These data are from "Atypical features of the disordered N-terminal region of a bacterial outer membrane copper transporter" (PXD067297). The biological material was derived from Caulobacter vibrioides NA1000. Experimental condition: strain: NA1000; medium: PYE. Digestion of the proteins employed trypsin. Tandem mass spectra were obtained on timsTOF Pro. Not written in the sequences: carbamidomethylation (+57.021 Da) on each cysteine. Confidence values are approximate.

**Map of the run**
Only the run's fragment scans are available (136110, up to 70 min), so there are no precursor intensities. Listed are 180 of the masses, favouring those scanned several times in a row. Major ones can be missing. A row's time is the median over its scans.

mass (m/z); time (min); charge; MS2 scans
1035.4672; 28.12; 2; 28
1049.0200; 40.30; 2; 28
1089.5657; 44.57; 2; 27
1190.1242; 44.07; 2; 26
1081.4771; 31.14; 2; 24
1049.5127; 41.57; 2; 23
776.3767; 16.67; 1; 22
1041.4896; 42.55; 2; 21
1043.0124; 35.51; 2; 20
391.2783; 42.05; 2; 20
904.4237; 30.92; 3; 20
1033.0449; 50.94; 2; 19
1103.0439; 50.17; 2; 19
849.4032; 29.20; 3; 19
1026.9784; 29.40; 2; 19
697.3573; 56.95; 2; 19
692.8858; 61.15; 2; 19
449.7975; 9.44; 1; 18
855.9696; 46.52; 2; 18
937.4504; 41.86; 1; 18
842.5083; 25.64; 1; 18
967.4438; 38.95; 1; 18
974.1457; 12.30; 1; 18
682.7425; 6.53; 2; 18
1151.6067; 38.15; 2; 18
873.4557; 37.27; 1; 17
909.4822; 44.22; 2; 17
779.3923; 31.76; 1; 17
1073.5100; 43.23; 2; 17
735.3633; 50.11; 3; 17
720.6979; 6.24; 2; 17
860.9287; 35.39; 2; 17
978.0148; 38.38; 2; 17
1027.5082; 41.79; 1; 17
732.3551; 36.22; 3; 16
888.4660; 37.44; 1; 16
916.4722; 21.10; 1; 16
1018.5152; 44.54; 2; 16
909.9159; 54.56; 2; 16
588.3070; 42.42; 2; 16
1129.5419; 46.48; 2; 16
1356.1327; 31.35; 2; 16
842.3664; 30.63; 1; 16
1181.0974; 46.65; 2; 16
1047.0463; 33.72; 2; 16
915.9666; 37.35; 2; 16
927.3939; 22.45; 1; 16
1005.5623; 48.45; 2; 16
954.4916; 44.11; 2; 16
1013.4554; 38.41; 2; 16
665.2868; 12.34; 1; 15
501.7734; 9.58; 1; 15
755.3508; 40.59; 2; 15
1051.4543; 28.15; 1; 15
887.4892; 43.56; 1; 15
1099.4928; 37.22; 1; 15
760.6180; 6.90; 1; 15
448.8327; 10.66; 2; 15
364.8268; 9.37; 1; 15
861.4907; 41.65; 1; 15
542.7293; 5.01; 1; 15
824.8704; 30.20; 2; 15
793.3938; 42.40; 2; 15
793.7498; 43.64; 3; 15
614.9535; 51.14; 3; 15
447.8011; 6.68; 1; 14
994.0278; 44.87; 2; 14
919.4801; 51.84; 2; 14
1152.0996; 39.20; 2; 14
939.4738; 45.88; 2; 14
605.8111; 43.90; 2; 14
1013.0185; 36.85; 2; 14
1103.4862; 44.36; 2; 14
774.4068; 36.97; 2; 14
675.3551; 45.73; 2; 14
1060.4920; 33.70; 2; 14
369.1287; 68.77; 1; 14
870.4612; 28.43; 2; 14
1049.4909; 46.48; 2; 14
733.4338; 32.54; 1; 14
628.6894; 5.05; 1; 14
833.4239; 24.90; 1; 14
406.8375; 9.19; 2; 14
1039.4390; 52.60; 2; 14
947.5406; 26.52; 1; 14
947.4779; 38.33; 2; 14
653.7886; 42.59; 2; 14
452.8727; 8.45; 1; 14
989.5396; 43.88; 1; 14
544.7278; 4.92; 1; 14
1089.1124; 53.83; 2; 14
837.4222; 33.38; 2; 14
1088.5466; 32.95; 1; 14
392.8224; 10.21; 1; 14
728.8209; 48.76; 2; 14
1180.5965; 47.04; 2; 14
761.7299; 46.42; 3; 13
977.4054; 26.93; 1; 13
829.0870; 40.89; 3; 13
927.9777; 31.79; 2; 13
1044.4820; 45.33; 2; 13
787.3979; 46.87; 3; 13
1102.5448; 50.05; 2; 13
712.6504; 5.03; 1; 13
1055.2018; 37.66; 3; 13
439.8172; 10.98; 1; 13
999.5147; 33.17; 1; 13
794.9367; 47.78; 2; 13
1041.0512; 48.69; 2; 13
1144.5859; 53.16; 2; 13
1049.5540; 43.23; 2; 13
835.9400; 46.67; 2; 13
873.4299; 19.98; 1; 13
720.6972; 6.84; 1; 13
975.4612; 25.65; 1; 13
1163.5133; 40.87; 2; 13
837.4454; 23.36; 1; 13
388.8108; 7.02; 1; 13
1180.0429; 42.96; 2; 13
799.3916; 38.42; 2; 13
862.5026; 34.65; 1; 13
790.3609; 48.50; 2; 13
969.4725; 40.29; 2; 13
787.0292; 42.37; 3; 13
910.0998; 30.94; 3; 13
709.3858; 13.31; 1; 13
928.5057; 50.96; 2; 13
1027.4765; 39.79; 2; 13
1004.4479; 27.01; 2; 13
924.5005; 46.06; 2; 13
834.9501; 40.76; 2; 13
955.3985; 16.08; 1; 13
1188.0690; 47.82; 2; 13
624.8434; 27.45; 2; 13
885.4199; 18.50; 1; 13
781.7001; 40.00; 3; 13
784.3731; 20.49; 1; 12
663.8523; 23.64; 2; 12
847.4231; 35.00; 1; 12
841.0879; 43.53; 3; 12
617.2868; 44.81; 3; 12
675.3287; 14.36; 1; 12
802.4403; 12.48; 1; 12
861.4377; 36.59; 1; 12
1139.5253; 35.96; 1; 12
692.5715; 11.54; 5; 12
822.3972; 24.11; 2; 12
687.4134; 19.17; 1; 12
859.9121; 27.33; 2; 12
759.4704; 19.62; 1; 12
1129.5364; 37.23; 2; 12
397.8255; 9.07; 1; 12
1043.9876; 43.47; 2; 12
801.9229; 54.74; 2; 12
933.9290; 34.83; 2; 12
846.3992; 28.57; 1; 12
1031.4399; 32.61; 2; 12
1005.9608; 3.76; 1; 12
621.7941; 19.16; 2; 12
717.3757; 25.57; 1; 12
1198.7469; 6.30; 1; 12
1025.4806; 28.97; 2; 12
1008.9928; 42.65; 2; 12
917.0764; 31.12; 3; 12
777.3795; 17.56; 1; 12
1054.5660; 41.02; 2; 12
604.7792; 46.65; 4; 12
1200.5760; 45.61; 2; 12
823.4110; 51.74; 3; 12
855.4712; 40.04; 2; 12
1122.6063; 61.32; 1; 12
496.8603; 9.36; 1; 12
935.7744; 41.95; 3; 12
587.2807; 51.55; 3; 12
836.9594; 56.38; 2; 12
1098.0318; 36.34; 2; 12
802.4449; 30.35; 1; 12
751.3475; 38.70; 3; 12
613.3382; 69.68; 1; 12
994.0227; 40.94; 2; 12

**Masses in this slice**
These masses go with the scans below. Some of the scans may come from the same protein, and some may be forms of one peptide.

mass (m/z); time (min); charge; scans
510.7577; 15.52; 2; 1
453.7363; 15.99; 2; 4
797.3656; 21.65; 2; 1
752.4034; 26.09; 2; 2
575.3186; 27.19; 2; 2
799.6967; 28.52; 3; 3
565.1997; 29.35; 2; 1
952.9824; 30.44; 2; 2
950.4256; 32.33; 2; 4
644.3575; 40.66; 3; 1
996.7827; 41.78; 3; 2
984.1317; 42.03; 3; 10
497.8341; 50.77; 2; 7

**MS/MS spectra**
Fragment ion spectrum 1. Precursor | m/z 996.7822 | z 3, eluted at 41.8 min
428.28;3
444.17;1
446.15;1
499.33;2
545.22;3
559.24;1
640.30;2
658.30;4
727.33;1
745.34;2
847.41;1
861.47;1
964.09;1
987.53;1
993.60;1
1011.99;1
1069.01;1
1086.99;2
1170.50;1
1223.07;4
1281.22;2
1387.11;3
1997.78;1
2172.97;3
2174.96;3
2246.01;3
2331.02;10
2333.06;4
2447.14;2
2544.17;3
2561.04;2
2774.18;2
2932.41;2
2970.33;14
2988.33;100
Hits:
#1 VNDDTLSADDLVVSNGSCTTNCLAPIAK with a potassium ion in place of a proton (+37.956 Da); the site is not settled 0.40
Fragment matches: 428.28: y4 | 444.17: b4 | 499.33: y5 | 545.22: b5 | 640.30: b6-H2O | 658.30: b6 | 727.33: b7-H2O | 745.34: b7 | 987.53: y9 | 1086.99: y20^2 | 2172.97: y20 | 2331.02: y22 | 2561.04: b24 | 2988.33: prec

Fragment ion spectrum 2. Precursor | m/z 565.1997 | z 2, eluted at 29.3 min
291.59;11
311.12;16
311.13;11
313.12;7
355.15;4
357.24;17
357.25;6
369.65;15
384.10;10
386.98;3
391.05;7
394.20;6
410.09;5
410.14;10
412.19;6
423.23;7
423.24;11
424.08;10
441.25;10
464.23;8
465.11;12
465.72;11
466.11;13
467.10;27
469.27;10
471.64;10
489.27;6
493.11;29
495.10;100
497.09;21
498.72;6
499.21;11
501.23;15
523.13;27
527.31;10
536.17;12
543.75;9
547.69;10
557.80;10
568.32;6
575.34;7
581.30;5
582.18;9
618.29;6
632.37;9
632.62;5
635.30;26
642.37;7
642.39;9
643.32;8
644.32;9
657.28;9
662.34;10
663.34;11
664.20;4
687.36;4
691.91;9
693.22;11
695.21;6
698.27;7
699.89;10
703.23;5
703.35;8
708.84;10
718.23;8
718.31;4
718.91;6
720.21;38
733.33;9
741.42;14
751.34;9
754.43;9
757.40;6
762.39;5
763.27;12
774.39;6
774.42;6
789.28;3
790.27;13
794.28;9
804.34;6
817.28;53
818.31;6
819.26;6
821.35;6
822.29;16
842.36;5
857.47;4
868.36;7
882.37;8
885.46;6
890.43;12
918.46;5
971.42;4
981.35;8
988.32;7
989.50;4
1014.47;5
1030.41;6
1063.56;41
Hits: unidentified

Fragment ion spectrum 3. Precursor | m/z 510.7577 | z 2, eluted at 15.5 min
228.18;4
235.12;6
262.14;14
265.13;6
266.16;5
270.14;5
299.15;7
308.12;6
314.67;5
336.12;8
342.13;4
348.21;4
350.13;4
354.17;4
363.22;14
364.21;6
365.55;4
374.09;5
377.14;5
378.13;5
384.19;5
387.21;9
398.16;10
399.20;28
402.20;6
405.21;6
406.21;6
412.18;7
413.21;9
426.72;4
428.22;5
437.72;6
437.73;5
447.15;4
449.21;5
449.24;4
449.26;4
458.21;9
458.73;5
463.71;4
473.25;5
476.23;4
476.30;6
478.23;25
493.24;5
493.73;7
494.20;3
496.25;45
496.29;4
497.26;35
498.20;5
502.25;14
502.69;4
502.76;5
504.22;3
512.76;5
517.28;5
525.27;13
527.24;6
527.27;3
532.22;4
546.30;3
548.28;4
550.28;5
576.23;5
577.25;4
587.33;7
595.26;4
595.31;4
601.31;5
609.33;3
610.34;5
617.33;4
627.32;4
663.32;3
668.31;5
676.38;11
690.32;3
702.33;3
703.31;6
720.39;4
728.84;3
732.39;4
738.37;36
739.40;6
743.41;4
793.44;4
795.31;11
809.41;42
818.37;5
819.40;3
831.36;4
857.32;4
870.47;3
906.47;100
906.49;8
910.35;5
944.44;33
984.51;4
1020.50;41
Hits:
#1 NPAELPHKD 0.99
Fragment matches: 262.14: y2 | 265.13: b3-H2O | 348.21: internal LPH | 384.19: a4 | 399.20: y3 | 405.21: y7^2 | 412.18: b4 | 476.30: internal LPHK | 478.23: y4-H2O | 496.25: y4 | 502.25: prec-NH3^2 | 525.27: b5 | 609.33: y5 | 738.37: y6 | 809.41: y7 | 906.47: y8 | 1020.50: prec

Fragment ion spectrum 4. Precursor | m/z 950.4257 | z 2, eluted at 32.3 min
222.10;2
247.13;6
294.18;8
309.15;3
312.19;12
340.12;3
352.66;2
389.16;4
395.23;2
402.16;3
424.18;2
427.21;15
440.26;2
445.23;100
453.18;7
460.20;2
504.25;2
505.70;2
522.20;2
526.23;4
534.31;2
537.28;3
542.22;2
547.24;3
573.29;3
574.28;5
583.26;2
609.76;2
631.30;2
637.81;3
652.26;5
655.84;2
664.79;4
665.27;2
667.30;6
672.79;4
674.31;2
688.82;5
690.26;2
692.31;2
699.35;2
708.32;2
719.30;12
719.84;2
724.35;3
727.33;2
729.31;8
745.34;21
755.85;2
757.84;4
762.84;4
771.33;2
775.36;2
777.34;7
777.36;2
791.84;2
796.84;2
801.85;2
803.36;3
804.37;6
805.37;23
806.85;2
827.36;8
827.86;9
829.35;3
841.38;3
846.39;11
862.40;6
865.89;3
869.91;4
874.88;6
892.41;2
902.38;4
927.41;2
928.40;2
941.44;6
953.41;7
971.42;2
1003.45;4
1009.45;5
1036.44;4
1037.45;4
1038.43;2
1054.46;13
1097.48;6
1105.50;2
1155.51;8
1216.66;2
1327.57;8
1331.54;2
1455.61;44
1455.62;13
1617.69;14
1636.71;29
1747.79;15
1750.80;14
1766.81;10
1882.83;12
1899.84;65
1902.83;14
Hits:
#1 GYMTTIHSYTGDQPTLD 0.99
Fragment matches: 247.13: y2 | 294.18: internal PTL-H2O | 312.19: internal PTL | 427.21: y4-H2O | 445.23: y4 | 453.18: b4 | 573.29: y5 | 667.30: b6 | 719.30: b13-H2O^2 | 724.35: y13^2 | 727.33: y7-H2O | 745.34: y7 | 804.37: b7 | 827.36: b15^2 | 827.86: b15^2 M+1 | 829.35: y8-NH3 | 846.39: y8 | 941.44: prec-H2O^2 | 1009.45: y9 | 1036.44: b9-H2O | 1037.45: b9-H2O M+1 | 1054.46: b9 | 1155.51: b10 | 1327.57: b12 | 1455.62: b13 | 1636.71: b15-NH3 | 1766.81: b16 | 1899.84: prec

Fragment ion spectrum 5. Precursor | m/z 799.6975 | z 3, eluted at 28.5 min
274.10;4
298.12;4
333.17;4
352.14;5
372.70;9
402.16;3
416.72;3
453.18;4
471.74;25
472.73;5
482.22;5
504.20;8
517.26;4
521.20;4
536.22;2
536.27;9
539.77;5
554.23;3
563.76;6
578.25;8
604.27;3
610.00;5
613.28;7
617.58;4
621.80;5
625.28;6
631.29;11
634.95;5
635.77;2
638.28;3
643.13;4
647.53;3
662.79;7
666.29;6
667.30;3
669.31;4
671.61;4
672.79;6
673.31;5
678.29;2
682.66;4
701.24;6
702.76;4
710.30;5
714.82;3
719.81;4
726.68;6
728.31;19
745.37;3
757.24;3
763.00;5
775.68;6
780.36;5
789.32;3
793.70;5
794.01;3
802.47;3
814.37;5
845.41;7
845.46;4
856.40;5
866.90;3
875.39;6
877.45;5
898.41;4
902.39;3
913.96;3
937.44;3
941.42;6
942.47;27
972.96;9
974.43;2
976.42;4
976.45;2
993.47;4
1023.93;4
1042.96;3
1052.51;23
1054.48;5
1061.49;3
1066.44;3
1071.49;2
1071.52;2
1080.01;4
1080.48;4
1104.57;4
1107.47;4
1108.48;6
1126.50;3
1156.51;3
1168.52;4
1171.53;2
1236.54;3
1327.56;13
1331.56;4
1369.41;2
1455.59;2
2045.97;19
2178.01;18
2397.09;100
Relative to scan 4, the neutral mass is about 497.23 Da heavier. Recurring here: scan 4's b4, b6, b9 and b12. Moved by the same mass, divided by the ion's charge: scan 4's y4 to 942.47 (y8 here), y13^2 to 972.96 (y17^2 here).
Hits:
#1 GYMTTIHSYTGDQPTLDTMHK 0.99
Fragment matches: 274.10: internal TGD | 352.14: b3 | 453.18: b4 | 471.74: y8^2 | 536.22: b5-H2O | 554.23: b5 | 578.25: b10^2 | 613.28: y5-H2O | 621.80: y11^2 | 631.29: y5 | 667.30: b6 | 682.66: y18^3 | 719.81: b13-NH3^2 | 728.31: b13^2 | 793.70: prec-H2O^3 | 794.01: prec-NH3^3 | 845.41: y7 | 875.39: b16-NH3^2 | 941.42: b17^2 | 942.47: y8 | 972.96: y17^2 | 1052.51: y9-H2O | 1054.48: b9 | 1080.01: y19-H2O^2 | 1080.48: y19-NH3^2 | 1168.52: y10-NH3 | 1327.56: b12 | 2045.97: y18 | 2397.09: prec

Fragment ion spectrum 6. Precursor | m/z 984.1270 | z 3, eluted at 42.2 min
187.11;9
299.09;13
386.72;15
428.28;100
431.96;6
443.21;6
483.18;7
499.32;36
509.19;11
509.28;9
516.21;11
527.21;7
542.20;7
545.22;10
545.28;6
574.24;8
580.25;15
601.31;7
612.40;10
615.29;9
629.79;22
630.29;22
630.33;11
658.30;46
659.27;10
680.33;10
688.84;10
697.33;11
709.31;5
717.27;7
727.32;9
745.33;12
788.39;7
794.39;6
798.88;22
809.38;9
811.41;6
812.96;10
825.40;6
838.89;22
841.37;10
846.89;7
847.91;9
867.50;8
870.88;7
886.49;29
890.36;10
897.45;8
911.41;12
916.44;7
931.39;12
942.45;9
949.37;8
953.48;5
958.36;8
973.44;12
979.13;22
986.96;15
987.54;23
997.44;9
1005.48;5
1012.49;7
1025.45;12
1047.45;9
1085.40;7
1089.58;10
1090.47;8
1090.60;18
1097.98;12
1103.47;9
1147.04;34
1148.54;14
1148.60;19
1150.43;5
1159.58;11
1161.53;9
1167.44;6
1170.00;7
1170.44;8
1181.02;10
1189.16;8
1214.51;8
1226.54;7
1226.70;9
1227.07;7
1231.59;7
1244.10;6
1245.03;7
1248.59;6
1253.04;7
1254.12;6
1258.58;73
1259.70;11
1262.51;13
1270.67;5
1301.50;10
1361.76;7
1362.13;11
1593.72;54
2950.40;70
Hits:
#1 VNDDTLSADDLVVSNGSCTTNCLAPIAK 0.99
Fragment matches: 386.72: y7^2 | 428.28: y4 | 443.21: internal DDLV | 499.32: y5 | 527.21: b5-H2O | 545.22: b5 | 612.40: y6 | 658.30: b6 | 727.32: b7-H2O | 745.33: b7 | 846.89: y16^2 | 886.49: y8 | 931.39: b9 | 987.54: y9 | 1147.04: y22^2 | 1231.59: y11-NH3 | 1248.59: y11 | 1254.12: y24^2 | 1258.58: b12 | 1593.72: y15

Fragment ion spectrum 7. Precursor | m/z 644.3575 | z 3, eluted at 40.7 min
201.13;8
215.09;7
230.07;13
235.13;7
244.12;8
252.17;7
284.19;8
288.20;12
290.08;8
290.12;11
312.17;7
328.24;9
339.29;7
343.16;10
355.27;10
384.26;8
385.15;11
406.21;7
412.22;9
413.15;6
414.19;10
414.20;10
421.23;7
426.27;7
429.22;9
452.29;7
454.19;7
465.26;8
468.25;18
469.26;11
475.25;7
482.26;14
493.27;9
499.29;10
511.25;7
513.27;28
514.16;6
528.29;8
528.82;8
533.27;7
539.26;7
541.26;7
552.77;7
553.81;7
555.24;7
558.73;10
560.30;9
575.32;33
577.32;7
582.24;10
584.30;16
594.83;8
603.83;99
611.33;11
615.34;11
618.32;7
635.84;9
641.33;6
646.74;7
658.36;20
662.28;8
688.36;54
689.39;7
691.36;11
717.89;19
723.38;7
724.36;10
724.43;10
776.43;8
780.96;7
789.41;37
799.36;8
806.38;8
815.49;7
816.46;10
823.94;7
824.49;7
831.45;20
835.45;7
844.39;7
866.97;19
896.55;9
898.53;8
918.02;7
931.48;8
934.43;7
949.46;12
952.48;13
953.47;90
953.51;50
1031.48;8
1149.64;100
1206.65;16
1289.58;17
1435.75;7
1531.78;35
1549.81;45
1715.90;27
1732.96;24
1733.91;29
Hits:
#1 VVAINDLGPVETNAHLLR 0.90
Fragment matches: 284.19: internal VAI | 288.20: y2 | 343.16: internal IND | 384.26: y3-NH3 | 414.20: internal AIND | 468.25: y8-H2O^2 | 541.26: internal PVETN | 575.32: y10^2 | 594.83: y11-H2O^2 | 603.83: y11^2 | 611.33: y17^3 | 717.89: y13^2 | 831.45: y15^2 | 866.97: y16^2 | 953.51: y8 | 1149.64: y10 | 1206.65: y11 | 1531.78: y14-NH3 | 1715.90: y16-NH3

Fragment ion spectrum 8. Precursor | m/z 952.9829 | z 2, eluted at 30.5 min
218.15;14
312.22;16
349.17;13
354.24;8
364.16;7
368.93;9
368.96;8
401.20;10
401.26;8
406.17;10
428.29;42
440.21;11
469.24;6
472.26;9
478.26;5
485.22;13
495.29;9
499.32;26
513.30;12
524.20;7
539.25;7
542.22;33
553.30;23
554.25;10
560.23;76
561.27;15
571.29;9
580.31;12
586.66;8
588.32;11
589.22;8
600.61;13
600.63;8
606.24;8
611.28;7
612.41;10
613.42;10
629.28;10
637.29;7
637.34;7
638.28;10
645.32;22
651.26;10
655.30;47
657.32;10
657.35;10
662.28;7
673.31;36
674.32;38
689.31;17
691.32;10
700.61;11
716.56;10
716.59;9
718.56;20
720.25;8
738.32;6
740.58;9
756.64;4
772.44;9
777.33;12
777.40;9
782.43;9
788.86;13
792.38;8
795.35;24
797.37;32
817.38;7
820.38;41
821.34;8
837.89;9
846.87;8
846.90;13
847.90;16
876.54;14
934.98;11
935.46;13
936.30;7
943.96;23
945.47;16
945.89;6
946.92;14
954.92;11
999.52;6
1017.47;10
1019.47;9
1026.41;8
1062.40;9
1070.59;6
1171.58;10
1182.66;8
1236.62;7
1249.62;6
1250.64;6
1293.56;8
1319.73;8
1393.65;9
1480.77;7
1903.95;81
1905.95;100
Relative to scan 6, the neutral mass is about 1045.41 Da lighter. Shared peaks include scan 6's y4, y5, y6 and y16^2.
Hits:
#1 LVVSNGSCTTNCLAPIAK 0.99
Fragment matches: 218.15: y2 | 312.22: b3 | 428.29: y4 | 495.29: b5-H2O | 499.32: y5 | 513.30: b5 | 553.30: b6-NH3 | 612.41: y6 | 657.35: b7 | 772.44: y7 | 788.86: y15-NH3^2 | 797.37: y15^2 | 817.38: b8 | 837.89: y16-H2O^2 | 846.90: y16^2 | 943.96: prec-H2O^2 | 1019.47: b10 | 1293.56: b12

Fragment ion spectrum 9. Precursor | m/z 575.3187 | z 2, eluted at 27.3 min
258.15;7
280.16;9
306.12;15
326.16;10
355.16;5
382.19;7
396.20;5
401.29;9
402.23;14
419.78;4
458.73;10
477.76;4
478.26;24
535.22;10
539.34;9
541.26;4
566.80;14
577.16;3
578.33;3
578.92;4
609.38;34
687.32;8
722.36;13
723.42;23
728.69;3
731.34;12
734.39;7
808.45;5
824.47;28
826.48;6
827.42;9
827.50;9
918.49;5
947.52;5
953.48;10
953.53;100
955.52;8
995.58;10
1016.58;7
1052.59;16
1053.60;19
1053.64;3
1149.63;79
Hits:
#1 PVETNAHLLR 0.99
Fragment matches: 326.16: b3 | 401.29: y3 | 541.26: b5 | 566.80: prec-NH3^2 | 609.38: y5 | 723.42: y6 | 731.34: b7-H2O | 824.47: y7 | 953.53: y8 | 1052.59: y9 | 1053.60: y9 M+1 | 1149.63: prec

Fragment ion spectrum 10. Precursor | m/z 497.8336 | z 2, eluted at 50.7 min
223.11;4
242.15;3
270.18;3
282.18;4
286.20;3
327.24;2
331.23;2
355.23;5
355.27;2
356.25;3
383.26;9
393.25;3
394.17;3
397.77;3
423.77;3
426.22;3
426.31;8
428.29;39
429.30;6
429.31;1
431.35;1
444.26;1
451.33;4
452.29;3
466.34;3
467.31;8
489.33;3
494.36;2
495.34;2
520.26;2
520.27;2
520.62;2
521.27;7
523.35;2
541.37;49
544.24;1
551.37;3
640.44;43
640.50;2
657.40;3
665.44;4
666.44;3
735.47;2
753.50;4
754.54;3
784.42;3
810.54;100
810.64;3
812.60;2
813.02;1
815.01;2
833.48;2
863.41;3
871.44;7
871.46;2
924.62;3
Hits:
#1 ALGLVLPALK 0.99
Fragment matches: 242.15: b3 | 270.18: internal GLV | 282.18: internal LPA | 331.23: y3 | 355.23: b4 | 383.26: internal LGLV | 428.29: y4 | 541.37: y5 | 640.44: y6 | 735.47: b8 | 810.54: y8

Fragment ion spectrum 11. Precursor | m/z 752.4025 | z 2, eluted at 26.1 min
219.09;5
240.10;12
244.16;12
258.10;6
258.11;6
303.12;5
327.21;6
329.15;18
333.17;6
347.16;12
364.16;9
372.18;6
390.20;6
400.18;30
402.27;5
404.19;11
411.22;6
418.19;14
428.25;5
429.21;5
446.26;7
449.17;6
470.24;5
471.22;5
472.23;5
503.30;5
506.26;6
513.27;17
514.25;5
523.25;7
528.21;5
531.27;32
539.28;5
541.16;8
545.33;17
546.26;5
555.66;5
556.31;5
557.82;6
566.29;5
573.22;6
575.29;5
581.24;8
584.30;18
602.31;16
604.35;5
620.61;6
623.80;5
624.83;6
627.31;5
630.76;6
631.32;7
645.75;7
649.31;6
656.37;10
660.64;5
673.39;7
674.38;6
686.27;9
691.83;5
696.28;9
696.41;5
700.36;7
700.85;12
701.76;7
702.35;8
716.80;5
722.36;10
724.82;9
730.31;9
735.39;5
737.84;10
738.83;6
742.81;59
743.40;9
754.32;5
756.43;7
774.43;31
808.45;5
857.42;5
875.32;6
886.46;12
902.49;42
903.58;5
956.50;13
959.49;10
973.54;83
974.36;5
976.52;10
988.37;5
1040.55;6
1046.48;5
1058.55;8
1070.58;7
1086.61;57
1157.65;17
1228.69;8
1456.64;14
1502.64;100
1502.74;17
Hits:
#1 SSTAALAQTQVIEGK 0.99
Fragment matches: 258.11: b3-H2O | 329.15: b4-H2O | 333.17: y3 | 347.16: b4 | 390.20: a5 | 400.18: b5-H2O | 418.19: b5 | 428.25: y4-H2O | 429.21: internal AQTQ | 446.26: y4 | 513.27: b6-H2O | 531.27: b6 | 545.33: y5 | 584.30: b7-H2O | 602.31: b7 | 656.37: y6-NH3 | 673.39: y6 | 743.40: prec-H2O^2 | 756.43: y7-H2O | 774.43: y7 | 902.49: y8 | 956.50: y9-NH3 | 959.49: b10 | 973.54: y9 | 1040.55: b11-H2O | 1058.55: b11 | 1086.61: y10 | 1157.65: y11 | 1228.69: y12

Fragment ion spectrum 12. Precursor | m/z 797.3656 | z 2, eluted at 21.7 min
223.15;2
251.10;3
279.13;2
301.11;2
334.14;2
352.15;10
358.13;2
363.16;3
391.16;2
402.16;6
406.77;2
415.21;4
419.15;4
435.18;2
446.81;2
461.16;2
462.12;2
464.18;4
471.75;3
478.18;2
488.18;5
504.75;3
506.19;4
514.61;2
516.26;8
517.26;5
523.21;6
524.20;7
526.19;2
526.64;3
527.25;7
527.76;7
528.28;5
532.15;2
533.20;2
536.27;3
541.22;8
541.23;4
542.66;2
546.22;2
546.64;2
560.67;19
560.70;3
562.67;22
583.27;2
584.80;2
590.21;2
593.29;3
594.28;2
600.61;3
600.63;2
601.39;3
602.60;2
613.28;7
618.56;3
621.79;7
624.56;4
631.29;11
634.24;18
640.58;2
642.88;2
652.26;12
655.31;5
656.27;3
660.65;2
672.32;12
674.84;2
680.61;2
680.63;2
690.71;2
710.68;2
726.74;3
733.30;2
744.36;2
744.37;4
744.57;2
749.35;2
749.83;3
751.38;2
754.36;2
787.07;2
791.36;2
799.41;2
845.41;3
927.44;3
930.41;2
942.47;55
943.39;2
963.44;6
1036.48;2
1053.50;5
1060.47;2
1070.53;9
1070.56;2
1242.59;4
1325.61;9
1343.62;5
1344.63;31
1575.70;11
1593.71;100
Compared with scan 5, this peptide measures about 803.35 Da lighter. Shared peaks include scan 5's y5, y7, y8, y8^2 and y11^2. Moved by the same mass: scan 5's b12 to 524.20 (b5 here), y18 to 1242.59 (y11 here).
Hits:
#1 SYTGDQPTLDTMHK 0.99
Fragment matches: 251.10: b2 | 301.11: internal GDQ | 334.14: b3-H2O | 352.15: b3 | 391.16: b4-H2O | 415.21: y3 | 471.75: y8^2 | 506.19: b5-H2O | 516.26: y4 | 524.20: b5 | 527.25: y9-NH3^2 | 527.76: y9-NH3^2 M+1 | 593.29: y10^2 | 613.28: y5-H2O | 621.79: y11^2 | 631.29: y5 | 634.24: b6-H2O | 652.26: b6 | 672.32: y12^2 | 744.37: y6 | 845.41: y7 | 942.47: y8 | 963.44: b9 | 1053.50: y9-NH3 | 1060.47: b10-H2O | 1070.53: y9 | 1242.59: y11 | 1325.61: y12-H2O | 1343.62: y12 | 1593.71: prec

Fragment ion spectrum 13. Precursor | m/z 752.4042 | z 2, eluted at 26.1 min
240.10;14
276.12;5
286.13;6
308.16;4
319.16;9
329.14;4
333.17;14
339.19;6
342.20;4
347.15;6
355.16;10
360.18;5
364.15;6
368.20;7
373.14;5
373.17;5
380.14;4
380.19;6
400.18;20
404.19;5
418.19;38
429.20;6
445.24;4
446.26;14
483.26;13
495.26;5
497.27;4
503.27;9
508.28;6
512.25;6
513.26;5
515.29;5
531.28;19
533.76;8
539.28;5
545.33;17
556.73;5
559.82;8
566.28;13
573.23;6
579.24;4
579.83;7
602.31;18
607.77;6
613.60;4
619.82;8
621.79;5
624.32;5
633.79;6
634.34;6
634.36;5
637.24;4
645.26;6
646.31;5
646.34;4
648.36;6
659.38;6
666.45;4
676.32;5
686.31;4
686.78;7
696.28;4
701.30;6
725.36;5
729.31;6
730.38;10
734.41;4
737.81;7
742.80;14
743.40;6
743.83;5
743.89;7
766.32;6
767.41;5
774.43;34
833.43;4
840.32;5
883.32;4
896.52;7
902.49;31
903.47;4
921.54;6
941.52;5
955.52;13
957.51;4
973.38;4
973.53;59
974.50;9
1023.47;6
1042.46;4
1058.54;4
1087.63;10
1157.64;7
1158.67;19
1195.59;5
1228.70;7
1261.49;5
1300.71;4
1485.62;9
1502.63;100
The same precursor as scan 11 and at about the same time. Recurring here: that scan's y3, y4, y5, y7, y8, y9, y11 and y12.
Hits:
#1 SSTAALAQTQVIEGK 0.99
Fragment matches: 276.12: b3 | 319.16: a4 | 329.14: b4-H2O | 333.17: y3 | 342.20: internal VIE | 347.15: b4 | 400.18: b5-H2O | 418.19: b5 | 446.26: y4 | 513.26: b6-H2O | 531.28: b6 | 545.33: y5 | 602.31: b7 | 730.38: b8 | 743.40: prec-H2O^2 | 743.89: prec-NH3^2 | 774.43: y7 | 902.49: y8 | 955.52: y9-H2O | 973.53: y9 | 1058.54: b11 | 1157.64: y11 | 1228.70: y12

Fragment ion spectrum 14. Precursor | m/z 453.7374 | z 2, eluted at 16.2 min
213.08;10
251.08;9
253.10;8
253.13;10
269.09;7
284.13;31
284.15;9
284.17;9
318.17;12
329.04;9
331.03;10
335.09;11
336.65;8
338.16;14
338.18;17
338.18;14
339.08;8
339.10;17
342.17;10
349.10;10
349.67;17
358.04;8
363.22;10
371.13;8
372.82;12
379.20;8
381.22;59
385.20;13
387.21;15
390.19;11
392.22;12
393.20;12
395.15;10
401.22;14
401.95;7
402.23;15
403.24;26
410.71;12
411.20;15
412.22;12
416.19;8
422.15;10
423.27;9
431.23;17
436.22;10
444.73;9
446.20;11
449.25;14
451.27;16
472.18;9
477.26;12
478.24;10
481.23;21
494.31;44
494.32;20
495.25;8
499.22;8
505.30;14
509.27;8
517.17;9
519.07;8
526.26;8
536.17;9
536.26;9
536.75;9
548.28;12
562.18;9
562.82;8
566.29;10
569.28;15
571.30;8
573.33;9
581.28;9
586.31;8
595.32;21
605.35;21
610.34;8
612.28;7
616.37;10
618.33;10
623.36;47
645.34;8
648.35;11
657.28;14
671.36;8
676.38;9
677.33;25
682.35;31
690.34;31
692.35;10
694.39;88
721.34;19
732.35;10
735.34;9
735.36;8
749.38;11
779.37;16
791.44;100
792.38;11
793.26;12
Hits:
#1 N[+0.9840]PAELPHK 0.99
Fragment matches: 213.08: b2 | 284.13: b3 | 284.17: y2 | 381.22: y3 | 387.21: y7-H2O^2 | 395.15: b4-H2O | 444.73: prec-H2O^2 | 494.31: y4 | 526.26: b5 | 605.35: y5-H2O | 623.36: y5 | 645.34: internal PAELPH | 676.38: y6-H2O | 694.39: y6 | 791.44: y7

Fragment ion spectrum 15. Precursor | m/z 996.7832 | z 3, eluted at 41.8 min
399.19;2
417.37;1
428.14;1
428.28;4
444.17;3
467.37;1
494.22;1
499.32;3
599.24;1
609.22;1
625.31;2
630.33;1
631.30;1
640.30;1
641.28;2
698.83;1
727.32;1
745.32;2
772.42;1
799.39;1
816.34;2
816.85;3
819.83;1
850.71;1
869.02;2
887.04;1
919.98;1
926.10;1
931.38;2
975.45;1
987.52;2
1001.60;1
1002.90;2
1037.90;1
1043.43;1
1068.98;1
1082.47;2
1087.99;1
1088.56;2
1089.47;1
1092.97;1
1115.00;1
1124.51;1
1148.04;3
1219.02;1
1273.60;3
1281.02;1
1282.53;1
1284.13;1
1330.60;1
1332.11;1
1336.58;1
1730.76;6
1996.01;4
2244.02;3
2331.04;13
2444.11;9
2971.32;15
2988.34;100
Hits: no confident match

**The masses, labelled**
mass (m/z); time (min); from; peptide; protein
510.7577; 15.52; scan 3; NPAELPHKD; Glyceraldehyde 3-phosphate dehydrogenase (A0A0H3CEP3)
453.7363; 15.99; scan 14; N[+0.9840]PAELPHK; Glyceraldehyde 3-phosphate dehydrogenase (A0A0H3CEP3)
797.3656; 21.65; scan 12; SYTGDQPTLDTMHK; Glyceraldehyde 3-phosphate dehydrogenase (A0A0H3CEP3)
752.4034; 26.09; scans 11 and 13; SSTAALAQTQVIEGK; Glyceraldehyde 3-phosphate dehydrogenase (A0A0H3CEP3)
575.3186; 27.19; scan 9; PVETNAHLLR; Glyceraldehyde 3-phosphate dehydrogenase (A0A0H3CEP3)
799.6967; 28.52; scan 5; GYMTTIHSYTGDQPTLDTMHK; Glyceraldehyde 3-phosphate dehydrogenase (A0A0H3CEP3)
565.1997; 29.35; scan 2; unlabelled; -
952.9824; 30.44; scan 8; LVVSNGSCTTNCLAPIAK; Glyceraldehyde 3-phosphate dehydrogenase (A0A0H3CEP3)
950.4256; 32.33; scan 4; GYMTTIHSYTGDQPTLD; Glyceraldehyde 3-phosphate dehydrogenase (A0A0H3CEP3)
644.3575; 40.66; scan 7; VVAINDLGPVETNAHLLR; Glyceraldehyde 3-phosphate dehydrogenase (A0A0H3CEP3)
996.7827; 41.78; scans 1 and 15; VNDDTLSADDLVVSNGSCTTNCLAPIAK + a potassium ion in place of a proton (+37.956 Da) (site open) (only a guess); Glyceraldehyde 3-phosphate dehydrogenase (A0A0H3CEP3), if the peptide is right
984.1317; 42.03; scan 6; VNDDTLSADDLVVSNGSCTTNCLAPIAK; Glyceraldehyde 3-phosphate dehydrogenase (A0A0H3CEP3)
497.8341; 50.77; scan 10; ALGLVLPALK; Glyceraldehyde 3-phosphate dehydrogenase (A0A0H3CEP3)

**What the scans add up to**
- Scans 3, 4, 5, 6, 7, 8, 9, 10, 11, 12, 13 and 14: 11 peptides of Glyceraldehyde 3-phosphate dehydrogenase (CCNA_03358, A0A0H3CEP3). These scans cover residues 31-48, 81-89, 136-163, 174-194, 216-225 and 292-306 of its 335 residues. Scan 1 may belong here too.